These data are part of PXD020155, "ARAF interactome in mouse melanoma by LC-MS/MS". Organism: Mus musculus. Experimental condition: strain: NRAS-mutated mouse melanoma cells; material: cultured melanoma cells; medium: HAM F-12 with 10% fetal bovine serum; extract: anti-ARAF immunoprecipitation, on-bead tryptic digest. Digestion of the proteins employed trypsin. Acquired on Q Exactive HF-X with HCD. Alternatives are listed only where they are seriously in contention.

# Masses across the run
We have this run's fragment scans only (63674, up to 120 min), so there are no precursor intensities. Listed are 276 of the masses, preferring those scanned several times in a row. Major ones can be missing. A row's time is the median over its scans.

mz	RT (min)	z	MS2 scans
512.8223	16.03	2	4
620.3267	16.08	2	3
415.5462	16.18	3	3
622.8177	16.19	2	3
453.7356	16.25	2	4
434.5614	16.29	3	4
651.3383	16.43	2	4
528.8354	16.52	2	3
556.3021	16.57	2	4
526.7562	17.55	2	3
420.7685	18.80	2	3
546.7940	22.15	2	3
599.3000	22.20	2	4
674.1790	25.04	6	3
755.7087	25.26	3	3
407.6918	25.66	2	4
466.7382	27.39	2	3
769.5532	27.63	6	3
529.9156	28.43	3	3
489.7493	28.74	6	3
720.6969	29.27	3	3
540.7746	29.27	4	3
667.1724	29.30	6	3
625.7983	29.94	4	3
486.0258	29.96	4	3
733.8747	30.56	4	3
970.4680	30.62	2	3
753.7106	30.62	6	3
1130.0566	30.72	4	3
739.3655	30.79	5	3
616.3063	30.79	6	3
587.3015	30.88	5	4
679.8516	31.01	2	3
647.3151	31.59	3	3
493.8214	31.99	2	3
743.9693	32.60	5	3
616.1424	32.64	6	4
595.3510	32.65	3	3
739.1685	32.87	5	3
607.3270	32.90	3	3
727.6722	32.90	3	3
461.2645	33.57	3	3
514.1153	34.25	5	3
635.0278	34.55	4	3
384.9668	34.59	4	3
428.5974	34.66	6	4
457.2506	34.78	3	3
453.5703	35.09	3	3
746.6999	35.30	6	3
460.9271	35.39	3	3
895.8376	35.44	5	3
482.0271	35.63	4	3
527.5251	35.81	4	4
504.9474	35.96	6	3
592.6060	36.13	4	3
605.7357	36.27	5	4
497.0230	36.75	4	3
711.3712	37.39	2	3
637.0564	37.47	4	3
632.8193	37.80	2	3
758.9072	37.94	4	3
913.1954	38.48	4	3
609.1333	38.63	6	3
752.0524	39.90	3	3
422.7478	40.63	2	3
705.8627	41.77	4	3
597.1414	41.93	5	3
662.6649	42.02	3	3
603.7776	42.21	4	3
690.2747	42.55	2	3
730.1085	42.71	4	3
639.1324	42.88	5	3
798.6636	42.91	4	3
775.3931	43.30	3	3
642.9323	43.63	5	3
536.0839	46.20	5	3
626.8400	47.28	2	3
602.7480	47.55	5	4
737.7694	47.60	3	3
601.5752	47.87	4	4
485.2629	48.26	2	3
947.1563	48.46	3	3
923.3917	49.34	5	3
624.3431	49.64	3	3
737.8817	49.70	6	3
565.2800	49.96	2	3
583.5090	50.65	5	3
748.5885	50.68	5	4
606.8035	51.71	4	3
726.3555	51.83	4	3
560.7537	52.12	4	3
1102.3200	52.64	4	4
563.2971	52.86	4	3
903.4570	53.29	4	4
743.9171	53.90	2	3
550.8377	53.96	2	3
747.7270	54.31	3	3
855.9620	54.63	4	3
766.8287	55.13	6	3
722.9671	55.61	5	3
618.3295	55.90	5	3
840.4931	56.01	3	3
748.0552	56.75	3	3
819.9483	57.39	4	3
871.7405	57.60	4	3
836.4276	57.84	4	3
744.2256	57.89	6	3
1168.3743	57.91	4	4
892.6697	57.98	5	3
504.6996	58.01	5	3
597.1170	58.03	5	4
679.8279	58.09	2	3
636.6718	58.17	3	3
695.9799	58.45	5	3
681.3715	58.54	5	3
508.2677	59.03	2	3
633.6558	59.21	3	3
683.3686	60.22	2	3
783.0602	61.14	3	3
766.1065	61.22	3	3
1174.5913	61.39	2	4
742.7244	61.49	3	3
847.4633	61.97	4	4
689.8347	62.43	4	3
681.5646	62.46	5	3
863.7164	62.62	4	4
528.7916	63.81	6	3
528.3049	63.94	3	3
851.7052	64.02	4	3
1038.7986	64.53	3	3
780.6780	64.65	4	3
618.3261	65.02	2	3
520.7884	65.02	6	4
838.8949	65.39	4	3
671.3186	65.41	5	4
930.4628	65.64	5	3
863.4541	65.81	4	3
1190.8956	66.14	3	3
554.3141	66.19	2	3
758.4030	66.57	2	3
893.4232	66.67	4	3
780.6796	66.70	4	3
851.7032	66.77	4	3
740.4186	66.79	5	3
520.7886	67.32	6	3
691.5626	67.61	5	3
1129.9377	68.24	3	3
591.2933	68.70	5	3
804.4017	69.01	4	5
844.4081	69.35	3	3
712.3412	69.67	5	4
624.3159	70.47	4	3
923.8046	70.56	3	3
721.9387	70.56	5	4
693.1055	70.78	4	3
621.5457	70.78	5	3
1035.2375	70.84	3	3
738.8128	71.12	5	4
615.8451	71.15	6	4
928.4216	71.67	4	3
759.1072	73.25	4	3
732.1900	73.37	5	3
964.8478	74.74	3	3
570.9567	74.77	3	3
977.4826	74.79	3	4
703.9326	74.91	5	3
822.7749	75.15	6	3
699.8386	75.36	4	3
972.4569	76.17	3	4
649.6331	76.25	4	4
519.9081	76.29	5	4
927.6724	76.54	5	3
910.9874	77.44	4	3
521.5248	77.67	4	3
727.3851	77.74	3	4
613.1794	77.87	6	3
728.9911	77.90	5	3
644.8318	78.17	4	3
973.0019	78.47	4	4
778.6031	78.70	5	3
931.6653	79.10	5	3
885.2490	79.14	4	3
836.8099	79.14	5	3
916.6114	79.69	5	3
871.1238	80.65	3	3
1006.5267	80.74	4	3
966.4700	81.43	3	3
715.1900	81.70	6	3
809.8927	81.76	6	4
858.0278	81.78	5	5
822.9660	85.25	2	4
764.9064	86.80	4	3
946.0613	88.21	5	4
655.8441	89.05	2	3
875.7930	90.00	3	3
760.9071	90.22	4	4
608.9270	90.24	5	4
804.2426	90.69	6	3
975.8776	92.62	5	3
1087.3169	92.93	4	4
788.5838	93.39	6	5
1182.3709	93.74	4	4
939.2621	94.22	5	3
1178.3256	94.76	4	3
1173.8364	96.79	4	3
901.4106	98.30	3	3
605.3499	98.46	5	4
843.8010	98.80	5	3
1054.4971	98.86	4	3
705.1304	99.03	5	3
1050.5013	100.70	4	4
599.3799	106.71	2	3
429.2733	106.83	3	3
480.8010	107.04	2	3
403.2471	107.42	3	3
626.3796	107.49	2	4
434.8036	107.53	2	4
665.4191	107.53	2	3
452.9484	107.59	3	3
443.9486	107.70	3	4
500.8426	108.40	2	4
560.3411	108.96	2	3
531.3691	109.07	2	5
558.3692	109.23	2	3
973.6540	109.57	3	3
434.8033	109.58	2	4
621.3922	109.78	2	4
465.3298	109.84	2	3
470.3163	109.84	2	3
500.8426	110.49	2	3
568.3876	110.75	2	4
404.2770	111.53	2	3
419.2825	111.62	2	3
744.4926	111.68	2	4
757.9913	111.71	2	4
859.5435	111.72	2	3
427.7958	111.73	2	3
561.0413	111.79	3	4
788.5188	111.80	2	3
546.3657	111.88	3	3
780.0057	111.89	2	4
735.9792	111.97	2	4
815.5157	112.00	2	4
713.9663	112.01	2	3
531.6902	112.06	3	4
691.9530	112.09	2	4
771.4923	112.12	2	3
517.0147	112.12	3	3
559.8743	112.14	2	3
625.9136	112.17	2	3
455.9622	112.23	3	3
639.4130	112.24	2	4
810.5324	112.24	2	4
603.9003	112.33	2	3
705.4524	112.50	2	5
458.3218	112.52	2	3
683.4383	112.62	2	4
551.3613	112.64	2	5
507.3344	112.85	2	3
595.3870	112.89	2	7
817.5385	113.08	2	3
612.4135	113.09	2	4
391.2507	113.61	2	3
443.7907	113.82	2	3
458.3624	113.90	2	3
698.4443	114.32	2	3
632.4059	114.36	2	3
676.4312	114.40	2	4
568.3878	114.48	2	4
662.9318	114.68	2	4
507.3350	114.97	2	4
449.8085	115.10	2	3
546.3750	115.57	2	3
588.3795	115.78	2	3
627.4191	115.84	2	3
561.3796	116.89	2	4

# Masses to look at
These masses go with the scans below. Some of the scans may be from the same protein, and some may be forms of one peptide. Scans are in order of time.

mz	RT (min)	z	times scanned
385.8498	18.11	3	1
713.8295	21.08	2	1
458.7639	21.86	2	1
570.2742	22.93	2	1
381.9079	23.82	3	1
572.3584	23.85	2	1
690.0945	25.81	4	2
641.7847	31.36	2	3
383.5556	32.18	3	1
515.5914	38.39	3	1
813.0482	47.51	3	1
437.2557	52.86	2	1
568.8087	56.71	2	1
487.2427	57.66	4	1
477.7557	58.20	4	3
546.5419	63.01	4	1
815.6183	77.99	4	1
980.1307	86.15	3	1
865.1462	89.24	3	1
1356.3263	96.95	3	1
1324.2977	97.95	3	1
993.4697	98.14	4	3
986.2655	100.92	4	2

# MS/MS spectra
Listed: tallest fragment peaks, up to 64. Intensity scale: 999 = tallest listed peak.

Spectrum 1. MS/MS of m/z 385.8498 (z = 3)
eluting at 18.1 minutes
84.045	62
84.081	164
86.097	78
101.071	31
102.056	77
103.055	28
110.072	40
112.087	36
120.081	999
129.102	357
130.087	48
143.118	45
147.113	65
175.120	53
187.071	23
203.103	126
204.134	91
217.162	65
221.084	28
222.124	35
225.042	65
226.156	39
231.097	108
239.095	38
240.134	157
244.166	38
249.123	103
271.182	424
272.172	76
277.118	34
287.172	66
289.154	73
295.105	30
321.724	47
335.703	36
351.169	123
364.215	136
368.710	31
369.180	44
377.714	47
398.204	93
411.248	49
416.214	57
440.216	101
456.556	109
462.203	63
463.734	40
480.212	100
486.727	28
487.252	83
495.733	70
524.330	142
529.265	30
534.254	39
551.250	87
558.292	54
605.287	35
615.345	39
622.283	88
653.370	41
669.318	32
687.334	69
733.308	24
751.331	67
Top candidate: FEKEAAEM(+15.99)GK - confident
Protein: Elongation factor 1-alpha 1 (Eef1a1, P10126) (or a close relative)
Fragment matches: y_1 +K (147.113), y_2 +G (204.134), y_3 +M(+15.99) (351.169), y_4 +E (480.212), y_5 +A (551.250), y_6 +A (622.283), y_7 +E (751.331), y_8^2+ +K (440.216), b_2 +FE (277.118), b_4 +KE (534.254), b_5 +A (605.287), y_1-H2O (129.102), y_1-NH3 (130.087), y_3-CH4SO (287.172), y_4-CH4SO (416.214), y_4-H2O (462.203), y_5-CH4SO (487.252), y_6-CH4SO (558.292), y_7-CH4SO (687.334), y_9-H2O^2+ (495.733), a_2 (249.123), imm(E-H2O) (84.045), imm(K-NH3) (84.081), imm(E) (102.056), imm(F) (120.081)

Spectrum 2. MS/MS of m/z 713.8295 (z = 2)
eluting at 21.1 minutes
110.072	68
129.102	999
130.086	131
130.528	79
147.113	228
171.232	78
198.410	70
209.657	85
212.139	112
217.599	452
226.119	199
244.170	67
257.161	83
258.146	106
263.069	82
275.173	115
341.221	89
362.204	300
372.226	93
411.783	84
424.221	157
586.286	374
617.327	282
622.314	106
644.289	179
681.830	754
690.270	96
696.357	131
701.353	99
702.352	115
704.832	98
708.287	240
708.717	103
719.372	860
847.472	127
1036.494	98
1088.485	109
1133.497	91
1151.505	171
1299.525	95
Top candidate: KM(+15.99)DSTEPPYSQK - confident
Protein: Elongation factor 1-alpha 1 (Eef1a1, P10126)
Fragment matches: y_1 +K (147.113), y_2 +Q (275.173), y_3 +S (362.204), y_5 +PY (622.314), y_6 +P (719.372), y_9 +STE (1036.494), b_6 (708.287), y_1-H2O (129.102), y_1-NH3 (130.086), y_2-H2O (257.161), y_2-NH3 (258.146), y_6-NH3 (702.352), b_2-CH4SO (212.139), b_6-CH4SO (644.289), b_6-H2O (690.270), b_10-CH4SO (1088.485), precursor-CH4SO^2+ (681.830)

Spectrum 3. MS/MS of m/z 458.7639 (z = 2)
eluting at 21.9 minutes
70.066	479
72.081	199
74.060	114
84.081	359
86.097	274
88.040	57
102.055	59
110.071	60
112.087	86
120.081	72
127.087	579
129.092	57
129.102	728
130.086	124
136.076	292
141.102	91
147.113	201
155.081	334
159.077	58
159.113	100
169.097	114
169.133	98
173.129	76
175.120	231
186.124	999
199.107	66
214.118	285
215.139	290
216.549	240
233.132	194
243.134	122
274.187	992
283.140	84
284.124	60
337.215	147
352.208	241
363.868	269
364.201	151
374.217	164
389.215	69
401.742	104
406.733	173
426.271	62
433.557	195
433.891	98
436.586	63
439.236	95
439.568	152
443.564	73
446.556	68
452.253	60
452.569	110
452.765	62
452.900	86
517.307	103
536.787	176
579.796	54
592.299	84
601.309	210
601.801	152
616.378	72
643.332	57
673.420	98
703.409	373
Top candidate: NVSVKDVR - confident
Protein: Elongation factor 1-alpha 1 (Eef1a1, P10126)
Fragment matches: y_1 +R (175.120), y_2 +V (274.187), y_3 +D (389.215), y_4 +K (517.307), y_5 +V (616.378), y_6 +S (703.409), y_6^2+ (352.208), y_7^2+ +V (401.742), b_2 +NV (214.118), b_3-H2O (283.140), b_3-NH3 (284.124), a_2 (186.124), imm(V) (72.081), imm(K-NH3) (84.081), imm(D) (88.040), imm(R-NH3) (112.087)

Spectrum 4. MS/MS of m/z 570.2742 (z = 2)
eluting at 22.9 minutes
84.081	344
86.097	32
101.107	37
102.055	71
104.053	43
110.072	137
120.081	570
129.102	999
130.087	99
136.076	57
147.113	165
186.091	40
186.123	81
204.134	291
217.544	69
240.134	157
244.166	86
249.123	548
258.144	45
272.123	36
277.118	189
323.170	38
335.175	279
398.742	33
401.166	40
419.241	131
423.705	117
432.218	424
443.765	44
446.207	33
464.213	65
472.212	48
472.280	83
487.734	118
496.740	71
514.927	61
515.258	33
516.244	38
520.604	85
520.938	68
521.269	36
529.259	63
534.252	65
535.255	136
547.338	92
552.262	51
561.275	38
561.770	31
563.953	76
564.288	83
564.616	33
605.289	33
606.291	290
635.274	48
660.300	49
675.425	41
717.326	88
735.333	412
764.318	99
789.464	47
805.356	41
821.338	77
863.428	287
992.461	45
Against scan 1, this peptide measures about 15.99 Da lighter. Recurring here: scan 1's b_2, b_4, b_5, y_1 and y_2. Shifted by that mass: scan 1's y_3 to 335.175, y_4 to 464.213, y_5 to 535.255, y_6 to 606.291, y_7 to 735.333.
Top candidate: FEKEAAEMGK - confident
Protein: Elongation factor 1-alpha 1 (Eef1a1, P10126) (or a close relative)
Fragment matches: y_1 +K (147.113), y_2 +G (204.134), y_3 +M (335.175), y_4 +E (464.213), y_5 +A (535.255), y_6 +A (606.291), y_7 +E (735.333), y_8 +K (863.428), y_8^2+ (432.218), y_9^2+ +E (496.740), b_2 +FE (277.118), b_4 +KE (534.252), b_5 +A (605.289), y_1-H2O (129.102), y_1-NH3 (130.087), y_2-H2O (186.123), y_4-H2O (446.207), y_7-H2O (717.326), y_8-NH3^2+ (423.705), y_9-H2O^2+ (487.734), b_4-H2O (516.244), a_2 (249.123), internal-EK-H2O (240.134), internal-EK (258.144), internal-EAA (272.123), internal-EAAE (401.166), imm(K-NH3) (84.081), imm(K) (101.107), imm(E) (102.055), imm(M) (104.053), imm(F) (120.081)

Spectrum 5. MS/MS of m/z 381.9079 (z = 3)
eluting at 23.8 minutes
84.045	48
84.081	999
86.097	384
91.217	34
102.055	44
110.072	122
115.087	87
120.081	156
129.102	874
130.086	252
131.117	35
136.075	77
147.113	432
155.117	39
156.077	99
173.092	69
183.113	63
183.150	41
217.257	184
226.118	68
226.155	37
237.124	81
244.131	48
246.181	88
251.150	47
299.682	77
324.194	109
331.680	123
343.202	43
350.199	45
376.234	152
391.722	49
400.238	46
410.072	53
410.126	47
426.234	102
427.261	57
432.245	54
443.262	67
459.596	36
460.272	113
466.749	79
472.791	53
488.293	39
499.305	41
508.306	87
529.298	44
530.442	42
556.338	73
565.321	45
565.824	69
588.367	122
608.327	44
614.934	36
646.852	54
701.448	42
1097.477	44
Top candidate: KAATALKDVVK - confident
Protein: Protein disulfide-isomerase A6 (Pdia6, Q3TML0)
Fragment matches: y_1 +K (147.113), y_2 +V (246.181), y_4 +DV (460.272), y_5 +K (588.367), y_6 +L (701.448), y_9^2+ +ATA (472.791), y_10^2+ +A (508.306), b_5 (443.262), b_6 +L (556.338), b_8^2+ +KD (400.238), b_10^2+ +VV (499.305), y_1-H2O (129.102), y_1-NH3 (130.086), b_2-NH3 (183.113), b_5-NH3 (426.234), b_8-NH3^2+ (391.722), precursor-NH3^3+ (376.234), imm(K-NH3) (84.081), imm(L/I) (86.097)

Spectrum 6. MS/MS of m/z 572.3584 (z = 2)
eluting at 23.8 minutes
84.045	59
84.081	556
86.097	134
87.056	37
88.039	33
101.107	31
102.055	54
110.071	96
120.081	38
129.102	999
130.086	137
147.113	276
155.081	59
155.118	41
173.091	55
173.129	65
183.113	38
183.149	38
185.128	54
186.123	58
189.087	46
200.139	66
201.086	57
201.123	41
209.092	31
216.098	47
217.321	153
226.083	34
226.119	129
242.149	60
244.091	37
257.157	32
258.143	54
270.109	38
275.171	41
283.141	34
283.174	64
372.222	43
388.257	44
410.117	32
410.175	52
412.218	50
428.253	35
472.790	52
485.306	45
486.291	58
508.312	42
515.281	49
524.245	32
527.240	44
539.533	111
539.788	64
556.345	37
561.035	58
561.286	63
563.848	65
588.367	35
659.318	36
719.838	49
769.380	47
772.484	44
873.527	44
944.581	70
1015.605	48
The same neutral mass as scan 5, at another charge and at about the same time. Shared peaks include that scan's b_6, y_1, y_5, y_9^2+ and y_10^2+.
Top candidate: KAATALKDVVK - confident
Protein: Protein disulfide-isomerase A6 (Pdia6, Q3TML0)
Fragment matches: y_1 +K (147.113), y_5 (588.367), y_7 +AL (772.484), y_8 +T (873.527), y_9 +A (944.581), y_9^2+ (472.790), y_10 +A (1015.605), y_10^2+ (508.312), b_2 +KA (200.139), b_4 +AT (372.222), b_6 +AL (556.345), y_1-H2O (129.102), y_1-NH3 (130.086), b_2-NH3 (183.113), a_1 (101.107), precursor-NH3^2+ (563.848), imm(K-NH3) (84.081), imm(L/I) (86.097), imm(D) (88.039)

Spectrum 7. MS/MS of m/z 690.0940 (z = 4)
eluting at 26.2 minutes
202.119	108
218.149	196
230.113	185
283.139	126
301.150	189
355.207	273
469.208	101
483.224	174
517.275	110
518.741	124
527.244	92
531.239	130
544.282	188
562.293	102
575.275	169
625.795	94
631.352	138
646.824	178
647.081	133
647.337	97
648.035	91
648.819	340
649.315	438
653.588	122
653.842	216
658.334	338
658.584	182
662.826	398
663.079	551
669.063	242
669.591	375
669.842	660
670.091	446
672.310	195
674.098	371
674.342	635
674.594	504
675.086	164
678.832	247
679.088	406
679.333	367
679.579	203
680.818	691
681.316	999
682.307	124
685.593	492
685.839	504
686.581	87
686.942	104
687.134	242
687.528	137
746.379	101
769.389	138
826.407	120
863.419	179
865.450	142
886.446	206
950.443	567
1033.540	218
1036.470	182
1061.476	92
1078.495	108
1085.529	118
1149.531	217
Top candidate: FQM(+15.99)FQLIDIARQTAQGM(+15.99)DYLHAK - fairly confident
Protein: RAF proto-oncogene serine/threonine-protein kinase (Raf1, Q99N57)
Fragment matches: y_2 +AK (218.149), y_3 +H (355.207), y_5 +YL (631.352), y_6 +D (746.379), y_8 +GM(+15.99) (950.443), y_9 +Q (1078.495), y_10 +A (1149.531), y_10^2+ (575.275), y_11^2+ +T (625.795), y_9-NH3 (1061.476), y_9-NH3^2+ (531.239), y_10-CH4SO (1085.529), y_12-H2O^2+ (680.818), y_12-NH3^2+ (681.316), precursor-H2O^4+ (685.593), precursor-NH3^4+ (685.839), internal-QTA-H2O (283.139), internal-QTA (301.150)

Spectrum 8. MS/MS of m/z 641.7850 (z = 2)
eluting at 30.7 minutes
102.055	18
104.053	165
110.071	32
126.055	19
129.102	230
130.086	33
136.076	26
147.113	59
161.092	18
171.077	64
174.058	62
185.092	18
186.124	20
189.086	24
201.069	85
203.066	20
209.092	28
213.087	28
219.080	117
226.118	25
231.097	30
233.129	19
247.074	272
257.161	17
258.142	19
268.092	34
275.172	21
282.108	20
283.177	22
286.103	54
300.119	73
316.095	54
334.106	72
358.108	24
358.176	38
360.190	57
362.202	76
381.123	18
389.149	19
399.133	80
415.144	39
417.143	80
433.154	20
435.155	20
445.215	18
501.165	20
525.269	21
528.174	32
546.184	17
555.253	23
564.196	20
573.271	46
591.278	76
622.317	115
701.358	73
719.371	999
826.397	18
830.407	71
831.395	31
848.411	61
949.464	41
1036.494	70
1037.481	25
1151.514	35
Relative to scan 2, the neutral mass is about 144.09 Da lighter. The peaks in common include that scan's y_1, y_2, y_3, y_5, y_6 and y_9. Moved by the same mass: scan 2's b_6 to 564.196 (b_5 here).
Top candidate: MDSTEPPYSQK - confident
Protein: Elongation factor 1-alpha 1 (Eef1a1, P10126)
Fragment matches: y_1 +K (147.113), y_2 +Q (275.172), y_3 +S (362.202), y_4 +Y (525.269), y_5 +P (622.317), y_6 +P (719.371), y_6^2+ (360.190), y_7 +E (848.411), y_8 +T (949.464), y_9 +S (1036.494), y_10 +D (1151.514), b_2 +MD (247.074), b_3 +S (334.106), b_4 +T (435.155), b_5 +E (564.196), y_1-H2O (129.102), y_1-NH3 (130.086), y_2-H2O (257.161), y_2-NH3 (258.142), y_6-H2O (701.358), y_7-H2O (830.407), y_7-NH3 (831.395), b_3-H2O (316.095), b_4-H2O (417.143), b_5-H2O (546.184), a_2 (219.080), internal-ST-CO (161.092), internal-ST-H2O (171.077), internal-ST (189.086), internal-DS (203.066), internal-TE-H2O (213.087), internal-TE (231.097), internal-PPY (358.176), internal-DSTE (433.154), imm(E) (102.055), imm(M) (104.053), imm(Y) (136.076)

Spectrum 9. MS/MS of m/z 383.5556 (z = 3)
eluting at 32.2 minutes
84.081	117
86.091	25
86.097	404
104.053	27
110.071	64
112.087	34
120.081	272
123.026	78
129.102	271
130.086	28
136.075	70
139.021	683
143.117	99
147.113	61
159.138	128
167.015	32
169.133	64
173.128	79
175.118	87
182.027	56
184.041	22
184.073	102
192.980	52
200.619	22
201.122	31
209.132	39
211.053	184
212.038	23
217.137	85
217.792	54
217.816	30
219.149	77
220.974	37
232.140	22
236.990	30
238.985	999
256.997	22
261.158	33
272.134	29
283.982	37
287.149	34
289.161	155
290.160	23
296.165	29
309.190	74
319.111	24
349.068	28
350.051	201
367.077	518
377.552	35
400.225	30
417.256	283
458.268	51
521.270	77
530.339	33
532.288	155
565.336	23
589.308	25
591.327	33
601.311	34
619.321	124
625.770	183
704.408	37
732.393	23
Top candidate: FRLDSLKNR - confident
Protein: TBC1 domain family member 1 (Tbc1d1, Q60949)
Fragment matches: y_1 +R (175.118), y_2 +N (289.161), y_4 +LK (530.339), y_5^2+ +S (309.190), b_3 +FRL (417.256), b_3^2+ (209.132), b_4 +D (532.288), b_5 +S (619.321), b_6 +L (732.393), y_2-NH3 (272.134), y_3-NH3 (400.225), b_2-NH3 (287.149), b_3-NH3^2+ (200.619), b_5-H2O (601.311), a_5 (591.327), a_6 (704.408), precursor-H2O^3+ (377.552), imm(K-NH3) (84.081), imm(L/I) (86.097), imm(R-NH3) (112.087), imm(F) (120.081)

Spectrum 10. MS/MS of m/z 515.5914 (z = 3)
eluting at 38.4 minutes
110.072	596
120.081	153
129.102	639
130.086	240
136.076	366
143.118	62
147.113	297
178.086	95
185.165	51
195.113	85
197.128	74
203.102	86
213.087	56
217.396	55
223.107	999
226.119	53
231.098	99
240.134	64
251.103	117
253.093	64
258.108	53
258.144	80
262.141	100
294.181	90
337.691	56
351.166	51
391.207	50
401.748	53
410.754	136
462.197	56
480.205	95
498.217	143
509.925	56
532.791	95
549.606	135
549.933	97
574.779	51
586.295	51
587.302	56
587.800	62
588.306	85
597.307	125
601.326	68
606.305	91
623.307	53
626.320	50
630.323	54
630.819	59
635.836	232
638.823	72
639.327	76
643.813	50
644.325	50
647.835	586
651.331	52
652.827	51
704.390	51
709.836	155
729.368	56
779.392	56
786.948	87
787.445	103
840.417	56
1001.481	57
Top candidate: SYTEEDLREKFK - confident
Protein: RNA-binding protein 45 (Rbm45, Q8BHN5)
Fragment matches: y_1 +K (147.113), y_2 +F (294.181), y_6^2+ (410.754), y_8^2+ +ED (532.791), y_9^2+ +E (597.307), y_10^2+ +T (647.835), y_11^2+ +Y (729.368), b_2 +SY (251.103), y_1-H2O (129.102), y_1-NH3 (130.086), y_6-H2O^2+ (401.748), y_9-H2O^2+ (588.306), y_10-H2O^2+ (638.823), y_10-NH3^2+ (639.327), a_2 (223.107), internal-TE-CO (203.102), internal-TE-H2O (213.087), internal-TE (231.098), internal-EK-H2O (240.134), internal-EK (258.144), imm(F) (120.081), imm(Y) (136.076)

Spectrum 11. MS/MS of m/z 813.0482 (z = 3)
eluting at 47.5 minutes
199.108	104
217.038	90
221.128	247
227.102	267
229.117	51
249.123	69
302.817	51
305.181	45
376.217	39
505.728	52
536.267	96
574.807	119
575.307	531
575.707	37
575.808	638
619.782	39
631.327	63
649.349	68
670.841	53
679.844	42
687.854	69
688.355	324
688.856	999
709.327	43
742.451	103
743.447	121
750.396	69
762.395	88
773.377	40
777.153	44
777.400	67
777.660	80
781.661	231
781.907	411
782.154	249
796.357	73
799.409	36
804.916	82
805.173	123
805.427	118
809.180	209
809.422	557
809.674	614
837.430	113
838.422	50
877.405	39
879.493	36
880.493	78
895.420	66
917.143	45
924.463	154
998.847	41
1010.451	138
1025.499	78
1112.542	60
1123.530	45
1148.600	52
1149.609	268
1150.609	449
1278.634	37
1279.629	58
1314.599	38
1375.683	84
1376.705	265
Top candidate: GLQDHSASVDLDSSTSSTLSNTSK - fairly confident
Protein: TBC1 domain family member 1 (Tbc1d1, Q60949)
Fragment matches: y_5 (536.267), y_6 +L (649.349), y_7 +T (750.396), y_8 +S (837.430), y_9 +S (924.463), y_10 +T (1025.499), y_11 +S (1112.542), y_13 +DS (1314.599), b_7 (709.327), b_8 +S (796.357), b_9 +V (895.420), b_10 +D (1010.451), b_10^2+ (505.728), b_11 +L (1123.530), b_12^2+ +D (619.782), b_9-H2O (877.405)

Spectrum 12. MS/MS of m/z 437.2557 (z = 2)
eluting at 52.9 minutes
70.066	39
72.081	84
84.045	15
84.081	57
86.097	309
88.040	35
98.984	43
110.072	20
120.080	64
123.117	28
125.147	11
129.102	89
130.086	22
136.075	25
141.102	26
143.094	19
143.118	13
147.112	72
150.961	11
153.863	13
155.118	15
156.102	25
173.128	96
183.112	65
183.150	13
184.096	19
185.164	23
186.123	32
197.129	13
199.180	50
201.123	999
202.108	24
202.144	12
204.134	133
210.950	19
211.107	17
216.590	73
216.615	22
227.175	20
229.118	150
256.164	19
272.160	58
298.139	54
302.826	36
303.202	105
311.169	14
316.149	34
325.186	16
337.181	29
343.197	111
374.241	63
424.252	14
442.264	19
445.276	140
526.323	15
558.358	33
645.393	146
Top candidate: DLSIAAVGK - confident
Protein: Paired amphipathic helix protein Sin3b (Sin3b, Q62141)
Fragment matches: y_1 +K (147.112), y_2 +G (204.134), y_3 +V (303.202), y_4 +A (374.241), y_5 +A (445.276), y_6 +I (558.358), y_7 +S (645.393), b_2 +DL (229.118), b_3 +S (316.149), y_1-H2O (129.102), y_1-NH3 (130.086), y_2-H2O (186.123), b_2-H2O (211.107), b_3-H2O (298.139), a_1 (88.040), a_2 (201.123), internal-IAA (256.164), internal-SIA (272.160), internal-SIAA (343.197), imm(V) (72.081), imm(K-NH3) (84.081), imm(L/I) (86.097)

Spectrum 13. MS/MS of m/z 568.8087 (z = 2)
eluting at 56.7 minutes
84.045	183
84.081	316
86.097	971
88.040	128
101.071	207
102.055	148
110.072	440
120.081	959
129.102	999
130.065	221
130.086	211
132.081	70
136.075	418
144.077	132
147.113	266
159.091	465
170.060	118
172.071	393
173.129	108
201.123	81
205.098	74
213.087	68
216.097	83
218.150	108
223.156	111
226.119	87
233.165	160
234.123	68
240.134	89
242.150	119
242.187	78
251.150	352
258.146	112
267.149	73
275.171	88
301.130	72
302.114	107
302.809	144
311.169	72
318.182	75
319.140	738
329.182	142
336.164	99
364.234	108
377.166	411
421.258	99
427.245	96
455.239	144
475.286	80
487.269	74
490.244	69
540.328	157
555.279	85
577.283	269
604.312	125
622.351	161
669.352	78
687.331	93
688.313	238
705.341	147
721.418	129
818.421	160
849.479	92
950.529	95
Top candidate: WTQVFASVAK - confident
Protein: TBC1 domain family member 12 (Tbc1d12, Q6A039)
Fragment matches: y_1 +K (147.113), y_2 +A (218.150), y_5 +ASV (475.286), y_6 +F (622.351), y_7 +V (721.418), y_8 +Q (849.479), y_9 +T (950.529), y_1-H2O (129.102), y_1-NH3 (130.086), y_2-NH3 (201.123), internal-ASV-H2O (240.134), internal-ASV (258.146), internal-TQV-H2O (311.169), internal-VFA (318.182), internal-TQV (329.182), imm(Q-NH3) (84.045), imm(K-NH3) (84.081), imm(Q) (101.071), imm(F) (120.081), imm(W) (159.091)

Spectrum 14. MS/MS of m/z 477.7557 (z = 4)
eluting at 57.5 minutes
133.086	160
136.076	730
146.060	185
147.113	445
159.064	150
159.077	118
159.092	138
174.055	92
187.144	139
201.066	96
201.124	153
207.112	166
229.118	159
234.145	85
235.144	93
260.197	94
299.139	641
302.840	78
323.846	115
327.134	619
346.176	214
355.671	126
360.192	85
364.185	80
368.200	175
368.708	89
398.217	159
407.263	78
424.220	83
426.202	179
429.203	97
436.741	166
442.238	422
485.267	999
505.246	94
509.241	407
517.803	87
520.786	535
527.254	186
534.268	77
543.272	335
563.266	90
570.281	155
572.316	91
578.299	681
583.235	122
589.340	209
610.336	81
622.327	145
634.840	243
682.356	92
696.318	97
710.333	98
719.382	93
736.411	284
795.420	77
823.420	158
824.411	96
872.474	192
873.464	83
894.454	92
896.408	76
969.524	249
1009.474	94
Top candidate: YYVTIIDAPGHRDFIK - confident
Protein: Elongation factor 1-alpha 1 (Eef1a1, P10126)
Fragment matches: y_1 +K (147.113), y_2 +I (260.197), y_3 +F (407.263), y_7 (872.474), y_7^2+ (436.741), y_8 +P (969.524), y_8^2+ (485.267), y_8^3+ (323.846), y_9^2+ +A (520.786), y_10^2+ +D (578.299), y_11^2+ +I (634.840), b_2 +YY (327.134), b_3 +V (426.202), b_4 +T (527.254), b_4-H2O (509.241), b_5-H2O (622.327), a_2 (299.139), internal-VT (201.124), internal-ID (229.118), internal-YVT-H2O (346.176), internal-YVT (364.185), internal-PGHRD (563.266), internal-PGHRDF (710.333), imm(Y) (136.076)

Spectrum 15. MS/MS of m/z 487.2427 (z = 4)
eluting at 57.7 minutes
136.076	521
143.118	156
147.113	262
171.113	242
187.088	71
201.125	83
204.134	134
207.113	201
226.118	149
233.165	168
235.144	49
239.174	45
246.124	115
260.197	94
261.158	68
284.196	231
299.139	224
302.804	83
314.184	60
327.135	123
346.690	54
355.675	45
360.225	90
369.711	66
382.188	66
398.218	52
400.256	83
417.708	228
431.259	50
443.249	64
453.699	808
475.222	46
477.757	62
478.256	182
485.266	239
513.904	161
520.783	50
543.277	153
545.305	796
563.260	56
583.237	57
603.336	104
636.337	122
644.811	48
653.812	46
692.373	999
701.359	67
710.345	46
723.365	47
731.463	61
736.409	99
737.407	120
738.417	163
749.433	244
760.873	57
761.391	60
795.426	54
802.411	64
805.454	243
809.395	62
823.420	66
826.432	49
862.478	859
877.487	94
Compared with scan 14, the neutral mass is about 37.95 Da heavier. The peaks in common include scan 14's b_2, y_1, y_2, y_8^2+ and y_9^2+. Shifted by that mass, divided by the ion's charge: scan 14's y_11^2+ to 653.812.
Top candidate: YYVTIIDAPGHRDFIK + a calcium ion in place of two protons (+37.947 Da) (site open) - fairly confident
Protein: Elongation factor 1-alpha 1 (Eef1a1, P10126)
Fragment matches: y_1 +K (147.113), y_2 +I (260.197), y_3^2+ +F (204.134), y_8^2+ (485.266), y_9^2+ +A (520.783), y_11^2+ +ID(+37.95) (653.812), y_12^2+ +I (710.345), y_13^2+ +T (760.873), b_2 +YY (327.135), b_13^3+ (513.904), y_11-H2O^2+ (644.811), y_12-H2O^2+ (701.359), a_2 (299.139), internal-APG (226.118), imm(Y) (136.076)

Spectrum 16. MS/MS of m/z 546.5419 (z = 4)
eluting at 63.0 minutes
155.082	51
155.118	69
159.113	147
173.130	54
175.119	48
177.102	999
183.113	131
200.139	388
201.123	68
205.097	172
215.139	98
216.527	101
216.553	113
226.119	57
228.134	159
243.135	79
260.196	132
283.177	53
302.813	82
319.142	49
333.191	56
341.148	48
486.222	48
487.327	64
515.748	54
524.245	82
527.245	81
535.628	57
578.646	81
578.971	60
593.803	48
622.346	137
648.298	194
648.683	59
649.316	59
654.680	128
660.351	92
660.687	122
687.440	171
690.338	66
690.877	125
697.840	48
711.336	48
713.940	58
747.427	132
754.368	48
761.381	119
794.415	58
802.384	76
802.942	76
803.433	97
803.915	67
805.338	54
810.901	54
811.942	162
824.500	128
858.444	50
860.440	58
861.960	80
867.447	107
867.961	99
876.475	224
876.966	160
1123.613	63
Top candidate: GFNLEELEKNNAHSIQVLK - confident
Protein: Guanine nucleotide-binding protein-like 3 (Gnl3, Q8CI11)
Fragment matches: y_2 +LK (260.196), y_4 +QV (487.327), y_6 +SI (687.440), y_7 +H (824.500), y_10 +NNA (1123.613), y_12^2+ +EK (690.877), y_13^2+ +L (747.427), y_14^2+ +E (811.942), y_15^2+ +E (876.475), y_16^3+ +L (622.346), y_17^3+ +N (660.351), b_2 +GF (205.097), b_3 +N (319.142), y_14-H2O^2+ (802.942), y_14-NH3^2+ (803.433), y_15-H2O^2+ (867.447), y_15-NH3^2+ (867.961), a_2 (177.102), internal-SI-CO (173.130), internal-SI-H2O (183.113), internal-NL-CO (200.139), internal-SI (201.123), internal-LE-CO (215.139), internal-NL (228.134), internal-LE (243.135), internal-NLEE (486.222), y_17^3+ iso1 (660.687)

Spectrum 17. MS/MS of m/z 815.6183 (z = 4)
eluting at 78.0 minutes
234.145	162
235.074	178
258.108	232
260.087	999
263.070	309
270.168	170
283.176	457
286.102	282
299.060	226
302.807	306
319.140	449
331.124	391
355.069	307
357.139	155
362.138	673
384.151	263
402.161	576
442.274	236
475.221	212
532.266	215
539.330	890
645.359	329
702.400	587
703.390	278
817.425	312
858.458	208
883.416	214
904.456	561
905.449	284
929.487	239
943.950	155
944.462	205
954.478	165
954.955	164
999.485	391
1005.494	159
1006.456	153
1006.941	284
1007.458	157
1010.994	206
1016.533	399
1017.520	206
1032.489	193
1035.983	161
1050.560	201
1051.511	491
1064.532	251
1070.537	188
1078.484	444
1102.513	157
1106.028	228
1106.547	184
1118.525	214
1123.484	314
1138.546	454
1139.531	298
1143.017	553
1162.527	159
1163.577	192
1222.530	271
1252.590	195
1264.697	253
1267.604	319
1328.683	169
Top candidate: SGDAAIVDM(+15.99)VPGKPMC(+305.07)VESFSDYPPLGR - doubtful; alternatively SGDAAIVDMVP(+15.99)GKPMC(+305.07)VESFSDYPPLGR - doubtful
Protein: Elongation factor 1-alpha 1 (Eef1a1, P10126), if the peptide is right
Fragment matches under the best match: y_4 (442.274), y_5 +P (539.330), y_5^2+ (270.168), y_6 +Y (702.400), y_7 +D (817.425), y_8 +S (904.456), y_9 +F (1051.511), y_10 +S (1138.546), y_11 +E (1267.604), y_18^2+ (1143.017), b_3 +SGD (260.087), b_4 +A (331.124), b_5 +A (402.161), b_5-H2O (384.151), internal-DAA (258.108), internal-PGK (283.176), internal-VDM(+15.99) (362.138), internal-IVDM(+15.99) (475.221)

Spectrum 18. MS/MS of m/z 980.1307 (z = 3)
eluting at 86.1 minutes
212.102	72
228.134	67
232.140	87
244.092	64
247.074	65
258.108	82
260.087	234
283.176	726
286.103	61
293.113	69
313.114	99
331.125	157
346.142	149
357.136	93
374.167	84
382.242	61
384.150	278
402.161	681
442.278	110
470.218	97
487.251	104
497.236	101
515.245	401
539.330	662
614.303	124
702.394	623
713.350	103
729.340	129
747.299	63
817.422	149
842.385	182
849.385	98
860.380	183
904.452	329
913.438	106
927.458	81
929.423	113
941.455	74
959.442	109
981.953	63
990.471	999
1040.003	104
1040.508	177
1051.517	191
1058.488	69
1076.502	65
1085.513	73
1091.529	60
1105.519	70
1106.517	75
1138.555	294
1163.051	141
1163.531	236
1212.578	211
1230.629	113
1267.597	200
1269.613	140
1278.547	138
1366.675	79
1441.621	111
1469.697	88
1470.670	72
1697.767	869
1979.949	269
Top candidate: SGDAAIVDMVPGKPMCVESFSDYPPLGR - confident
Protein: Elongation factor 1-alpha 1 (Eef1a1, P10126)
Fragment matches: y_2 +GR (232.140), y_4 +PL (442.278), y_5 +P (539.330), y_6 +Y (702.394), y_7 +D (817.422), y_8 +S (904.452), y_9 +F (1051.517), y_10 +S (1138.555), y_11 +E (1267.597), y_12 +V (1366.675), y_15 +PMC (1697.767), y_15^2+ (849.385), y_16^2+ +K (913.438), y_18 +PG (1979.949), y_18^2+ (990.471), y_19^2+ +V (1040.003), y_20^2+ +M (1105.519), y_21^2+ +D (1163.051), y_22^2+ +V (1212.578), b_3 +SGD (260.087), b_4 +A (331.125), b_5 +A (402.161), b_6 +I (515.245), b_8 +VD (729.340), b_9 +M (860.380), b_10 +V (959.442), b_15 (1469.697), y_18-NH3^2+ (981.953), b_4-H2O (313.114), b_5-H2O (384.150), b_6-H2O (497.236), a_5 (374.167), a_6 (487.251), internal-GDA (244.092), internal-DM (247.074), internal-DAA (258.108), internal-PGK (283.176), internal-VDM (346.142), internal-VPGK (382.242), y_19^2+ iso1 (1040.508)

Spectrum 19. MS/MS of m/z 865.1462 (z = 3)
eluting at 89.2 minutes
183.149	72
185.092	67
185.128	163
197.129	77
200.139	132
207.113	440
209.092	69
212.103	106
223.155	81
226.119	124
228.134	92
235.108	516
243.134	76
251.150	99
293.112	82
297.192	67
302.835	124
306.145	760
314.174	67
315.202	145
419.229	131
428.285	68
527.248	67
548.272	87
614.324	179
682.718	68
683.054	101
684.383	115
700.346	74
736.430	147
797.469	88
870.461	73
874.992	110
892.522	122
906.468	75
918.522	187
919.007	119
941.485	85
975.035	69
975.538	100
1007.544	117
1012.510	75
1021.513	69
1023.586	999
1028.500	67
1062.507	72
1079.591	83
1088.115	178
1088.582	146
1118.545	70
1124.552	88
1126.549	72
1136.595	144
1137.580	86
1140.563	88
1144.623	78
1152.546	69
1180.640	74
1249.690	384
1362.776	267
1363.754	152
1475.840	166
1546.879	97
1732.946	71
Top candidate: SFALEPLSTTALILEDRPPNLPAK - confident
Protein: TBC1 domain family member 12 (Tbc1d12, Q6A039)
Fragment matches: y_3 +PAK (315.202), y_4 +L (428.285), y_7 +PPN (736.430), y_8 +R (892.522), y_9 +D (1007.544), y_10 +E (1136.595), y_11 +L (1249.690), y_12 +I (1362.776), y_13 +L (1475.840), y_14 +A (1546.879), y_16^2+ +TT (874.992), y_17^2+ +S (918.522), y_19^2+ +PL (1023.586), y_20^2+ +E (1088.115), b_2 +SF (235.108), b_3 +A (306.145), b_4 +L (419.229), b_5 +E (548.272), y_2-H2O (200.139), y_3-H2O (297.192), y_20-NH3^2+ (1079.591), a_2 (207.113), internal-AL (185.128), internal-PN (212.103), internal-NL (228.134), internal-LE (243.134)

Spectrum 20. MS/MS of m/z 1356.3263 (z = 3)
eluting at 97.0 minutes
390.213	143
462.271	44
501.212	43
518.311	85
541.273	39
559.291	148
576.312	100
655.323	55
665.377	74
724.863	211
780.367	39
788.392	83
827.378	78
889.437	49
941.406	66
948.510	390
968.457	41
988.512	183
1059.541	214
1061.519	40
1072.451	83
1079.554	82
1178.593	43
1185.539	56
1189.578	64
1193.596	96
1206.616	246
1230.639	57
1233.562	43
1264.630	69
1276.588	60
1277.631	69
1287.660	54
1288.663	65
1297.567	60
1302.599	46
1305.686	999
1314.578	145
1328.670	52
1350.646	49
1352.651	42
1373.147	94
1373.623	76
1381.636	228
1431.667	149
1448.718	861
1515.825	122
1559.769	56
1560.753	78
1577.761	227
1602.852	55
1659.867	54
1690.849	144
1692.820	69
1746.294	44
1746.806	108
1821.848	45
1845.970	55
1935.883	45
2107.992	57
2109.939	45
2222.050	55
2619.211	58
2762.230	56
Top candidate: KIGYNPDTVAFVPISGWNGDNMLEPSANMPWFKGWK - confident
Protein: Elongation factor 1-alpha 1 (Eef1a1, P10126)
Fragment matches: y_3 +GWK (390.213), y_4 +K (518.311), y_5 +F (665.377), y_7 +PW (948.510), y_8 +M (1079.554), y_9 +N (1193.596), y_10 +A (1264.630), y_12 +PS (1448.718), y_12^2+ (724.863), y_13 +E (1577.761), y_14 +L (1690.849), y_15 +M (1821.848), y_16^2+ +N (968.457), y_18 +GD (2107.992), y_19 +N (2222.050), y_22^2+ +SGW (1276.588), y_24 +PI (2762.230), y_24^2+ (1381.636), b_4 (462.271), b_5 +N (576.312), b_7 +PD (788.392), b_8 +T (889.437), b_9 +V (988.512), b_10 +A (1059.541), b_11 +F (1206.616), b_12 +V (1305.686), b_14 +PI (1515.825), b_15 +S (1602.852), b_16 +G (1659.867), b_17 +W (1845.970), b_24 (2619.211), y_12-NH3 (1431.667), y_13-H2O (1559.769), y_13-NH3 (1560.753), y_13-H2O^2+ (780.367), y_24-NH3^2+ (1373.147), b_5-NH3 (559.291), b_11-NH3 (1189.578), b_12-H2O (1287.660), b_12-NH3 (1288.663), b_31-H2O^2+ (1692.820), precursor-NH3^3+ (1350.646), internal-PSANM (501.212), internal-PISGW (541.273), internal-PISGWN (655.323)

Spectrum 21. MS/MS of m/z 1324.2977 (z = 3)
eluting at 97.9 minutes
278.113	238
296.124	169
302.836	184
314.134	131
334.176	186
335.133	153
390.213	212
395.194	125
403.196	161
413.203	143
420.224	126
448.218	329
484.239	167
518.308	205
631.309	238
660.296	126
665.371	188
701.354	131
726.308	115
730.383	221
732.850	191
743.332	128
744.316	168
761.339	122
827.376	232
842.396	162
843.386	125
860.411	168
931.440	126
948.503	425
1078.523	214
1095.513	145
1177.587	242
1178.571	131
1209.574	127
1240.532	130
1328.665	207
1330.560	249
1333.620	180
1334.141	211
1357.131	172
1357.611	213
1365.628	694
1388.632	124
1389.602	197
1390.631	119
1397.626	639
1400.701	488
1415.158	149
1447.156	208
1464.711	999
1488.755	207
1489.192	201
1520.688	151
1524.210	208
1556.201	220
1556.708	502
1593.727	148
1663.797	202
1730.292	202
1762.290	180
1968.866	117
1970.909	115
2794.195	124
Relative to scan 20, the neutral mass is about 96.09 Da lighter. Shared peaks include that scan's y_3, y_4, y_5 and y_7.
Top candidate: IGYNPDTVAFVPISGWNGDNM(+15.99)LEPSANM(+15.99)PWFKGWK - fairly confident
Protein: Elongation factor 1-alpha 1 (Eef1a1, P10126)
Fragment matches: y_3 +GWK (390.213), y_4 +K (518.308), y_5 +F (665.371), y_7 +PW (948.503), y_9 +NM(+15.99) (1209.574), y_12 +PSA (1464.711), y_12^2+ (732.850), y_13 +E (1593.727), y_24^2+ (1397.626), y_25^2+ +V (1447.156), y_26^2+ +F (1520.688), y_27^2+ +A (1556.201), y_31^2+ (1762.290), b_3 +IGY (334.176), b_4 +N (448.218), b_6 +PD (660.296), b_7 +T (761.339), b_8 +V (860.411), b_9 +A (931.440), b_10 +F (1078.523), b_11 +V (1177.587), y_12-CH4SO (1400.701), y_21-NH3^2+ (1240.532), y_24-CH4SO^2+ (1365.628), y_24-H2O^2+ (1388.632), y_25-CH4SO^2+ (1415.158), y_27-CH4SO^2+ (1524.210), b_7-H2O (743.332), b_7-NH3 (744.316), b_8-H2O (842.396), b_8-NH3 (843.386), a_4 (420.224), internal-YN (278.113), internal-PDT-H2O (296.124), internal-PDT (314.134), internal-GYN (335.133), internal-PDTV (413.203), internal-PDTVA (484.239), y_27^2+ iso1 (1556.708)

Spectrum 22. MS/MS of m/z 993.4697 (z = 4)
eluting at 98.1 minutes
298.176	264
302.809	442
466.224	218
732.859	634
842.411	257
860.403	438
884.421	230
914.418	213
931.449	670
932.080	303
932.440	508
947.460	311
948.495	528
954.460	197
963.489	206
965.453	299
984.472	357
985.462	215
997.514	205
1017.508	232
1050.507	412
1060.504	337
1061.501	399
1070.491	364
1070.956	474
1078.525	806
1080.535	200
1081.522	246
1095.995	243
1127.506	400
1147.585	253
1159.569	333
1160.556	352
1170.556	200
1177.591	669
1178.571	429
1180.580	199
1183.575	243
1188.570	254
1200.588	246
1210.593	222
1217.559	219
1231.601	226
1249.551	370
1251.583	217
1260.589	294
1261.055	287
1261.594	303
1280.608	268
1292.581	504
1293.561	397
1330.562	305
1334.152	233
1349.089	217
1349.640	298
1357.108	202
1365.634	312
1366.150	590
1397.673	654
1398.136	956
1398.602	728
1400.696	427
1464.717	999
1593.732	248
The same neutral mass as scan 21, at another charge and at about the same time. Shared peaks include that scan's b_8, b_9, b_10, b_11, y_7, y_12, y_12^2+ and y_13.
Top candidate: IGYNPDTVAFVPISGWNGDNM(+15.99)LEPSANM(+15.99)PWFKGWK - fairly confident
Protein: Elongation factor 1-alpha 1 (Eef1a1, P10126)
Fragment matches: y_7 (948.495), y_10 +ANM(+15.99) (1280.608), y_12 +PS (1464.717), y_12^2+ (732.859), y_13 +E (1593.732), y_16^2+ +NM(+15.99)L (984.472), y_18^2+ +GD (1070.491), y_19^2+ +N (1127.506), y_22^2+ +SGW (1292.581), y_23^2+ +I (1349.089), y_24^3+ +P (932.080), b_8 (860.403), b_9 +A (931.449), b_10 +F (1078.525), b_11 +V (1177.591), y_11-H2O (1349.640), b_8-H2O (842.411), b_9-NH3 (914.418), b_10-H2O (1060.504), b_10-NH3 (1061.501), b_11-H2O (1159.569), b_11-NH3 (1160.556), internal-PIS (298.176)

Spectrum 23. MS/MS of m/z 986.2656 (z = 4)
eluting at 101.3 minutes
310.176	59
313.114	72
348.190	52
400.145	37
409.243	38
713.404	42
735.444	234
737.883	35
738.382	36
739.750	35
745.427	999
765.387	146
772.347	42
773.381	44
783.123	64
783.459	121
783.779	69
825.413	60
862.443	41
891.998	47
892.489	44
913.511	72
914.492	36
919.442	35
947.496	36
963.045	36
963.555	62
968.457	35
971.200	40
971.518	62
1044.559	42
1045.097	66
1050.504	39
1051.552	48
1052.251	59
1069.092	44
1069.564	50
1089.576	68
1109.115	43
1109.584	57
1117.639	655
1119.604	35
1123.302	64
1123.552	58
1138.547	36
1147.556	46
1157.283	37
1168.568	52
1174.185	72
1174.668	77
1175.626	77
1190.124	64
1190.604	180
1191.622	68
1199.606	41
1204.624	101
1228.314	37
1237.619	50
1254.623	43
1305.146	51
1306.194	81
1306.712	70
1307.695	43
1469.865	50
Top candidate: DGSASGTTLLEALDC(+47.98)ILPPTRPTDKPLRLPLQDVYK - doubtful
Protein: Elongation factor 1-alpha 1 (Eef1a1, P10126), if the peptide is right
Fragment matches: y_2 +YK (310.176), y_3 +V (409.243), y_7 (862.443), y_12 (1469.865), y_12^2+ (735.444), y_15^2+ +PTD (891.998), y_18^2+ +PTR (1069.092), y_19^2+ +P (1117.639), y_19^3+ (745.427), y_20^2+ +L (1174.185), y_20^3+ (783.123), y_22^2+ +C(+47.98)I (1306.194), y_27^3+ (1051.552), y_31^3+ (1175.626), y_32^3+ +S (1204.624), y_33^3+ +A (1228.314), y_19-NH3^2+ (1109.115), b_4-H2O (313.114), b_5-H2O (400.145), b_9-H2O (772.347), y_20^3+ iso1 (783.459)

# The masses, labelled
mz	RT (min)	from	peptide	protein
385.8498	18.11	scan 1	FEKEAAEM(+15.99)GK	Eef1a1 (or a close relative)
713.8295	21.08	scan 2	KM(+15.99)DSTEPPYSQK	Eef1a1
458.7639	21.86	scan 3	NVSVKDVR	Eef1a1
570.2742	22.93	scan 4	FEKEAAEMGK	Eef1a1 (or a close relative)
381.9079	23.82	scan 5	KAATALKDVVK	Pdia6
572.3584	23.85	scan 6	KAATALKDVVK	Pdia6
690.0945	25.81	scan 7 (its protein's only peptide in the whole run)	FQM(+15.99)FQLIDIARQTAQGM(+15.99)DYLHAK	Raf1 (rests on one peptide)
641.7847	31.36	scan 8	MDSTEPPYSQK	Eef1a1
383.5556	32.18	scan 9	FRLDSLKNR	Tbc1d1
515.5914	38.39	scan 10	SYTEEDLREKFK	Rbm45
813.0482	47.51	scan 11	GLQDHSASVDLDSSTSSTLSNTSK	Tbc1d1
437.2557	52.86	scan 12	DLSIAAVGK	Sin3b
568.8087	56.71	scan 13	WTQVFASVAK	Tbc1d12
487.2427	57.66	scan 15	YYVTIIDAPGHRDFIK with a calcium ion in place of two protons (+37.947 Da) (unlocalised)	Eef1a1
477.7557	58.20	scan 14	YYVTIIDAPGHRDFIK	Eef1a1
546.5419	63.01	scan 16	GFNLEELEKNNAHSIQVLK	Gnl3
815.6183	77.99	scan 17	SGDAAIVDM(+15.99)VPGKPMC(+305.07)VESFSDYPPLGR (only a guess)	Eef1a1, if the peptide is right
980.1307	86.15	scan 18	SGDAAIVDMVPGKPMCVESFSDYPPLGR	Eef1a1
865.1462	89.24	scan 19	SFALEPLSTTALILEDRPPNLPAK	Tbc1d12
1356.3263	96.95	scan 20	KIGYNPDTVAFVPISGWNGDNMLEPSANMPWFKGWK	Eef1a1
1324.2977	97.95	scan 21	IGYNPDTVAFVPISGWNGDNM(+15.99)LEPSANM(+15.99)PWFKGWK	Eef1a1
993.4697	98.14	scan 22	IGYNPDTVAFVPISGWNGDNM(+15.99)LEPSANM(+15.99)PWFKGWK	Eef1a1
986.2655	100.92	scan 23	DGSASGTTLLEALDC(+47.98)ILPPTRPTDKPLRLPLQDVYK (only a guess)	Eef1a1, if the peptide is right

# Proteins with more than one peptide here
- Scans 1, 2, 3, 4, 8, 14, 15, 18, 20, 21 and 22: 8 peptides of Elongation factor 1-alpha 1 (Eef1a1, P10126). These scans cover residues 42-51, 85-100, 154-165, 180-215, 314-321 and 396-423 of its 462 residues. 1 of the peptides could also come from a close relative. Scans 17 and 23 may belong here too.
- Scans 9 and 11: 2 peptides of TBC1 domain family member 1 (Tbc1d1, Q60949). These scans cover residues 485-493 and 514-537 of its 1255 residues.
- Scans 13 and 19: 2 peptides of TBC1 domain family member 12 (Tbc1d12, Q6A039). These scans cover residues 307-330 and 672-681 of its 696 residues.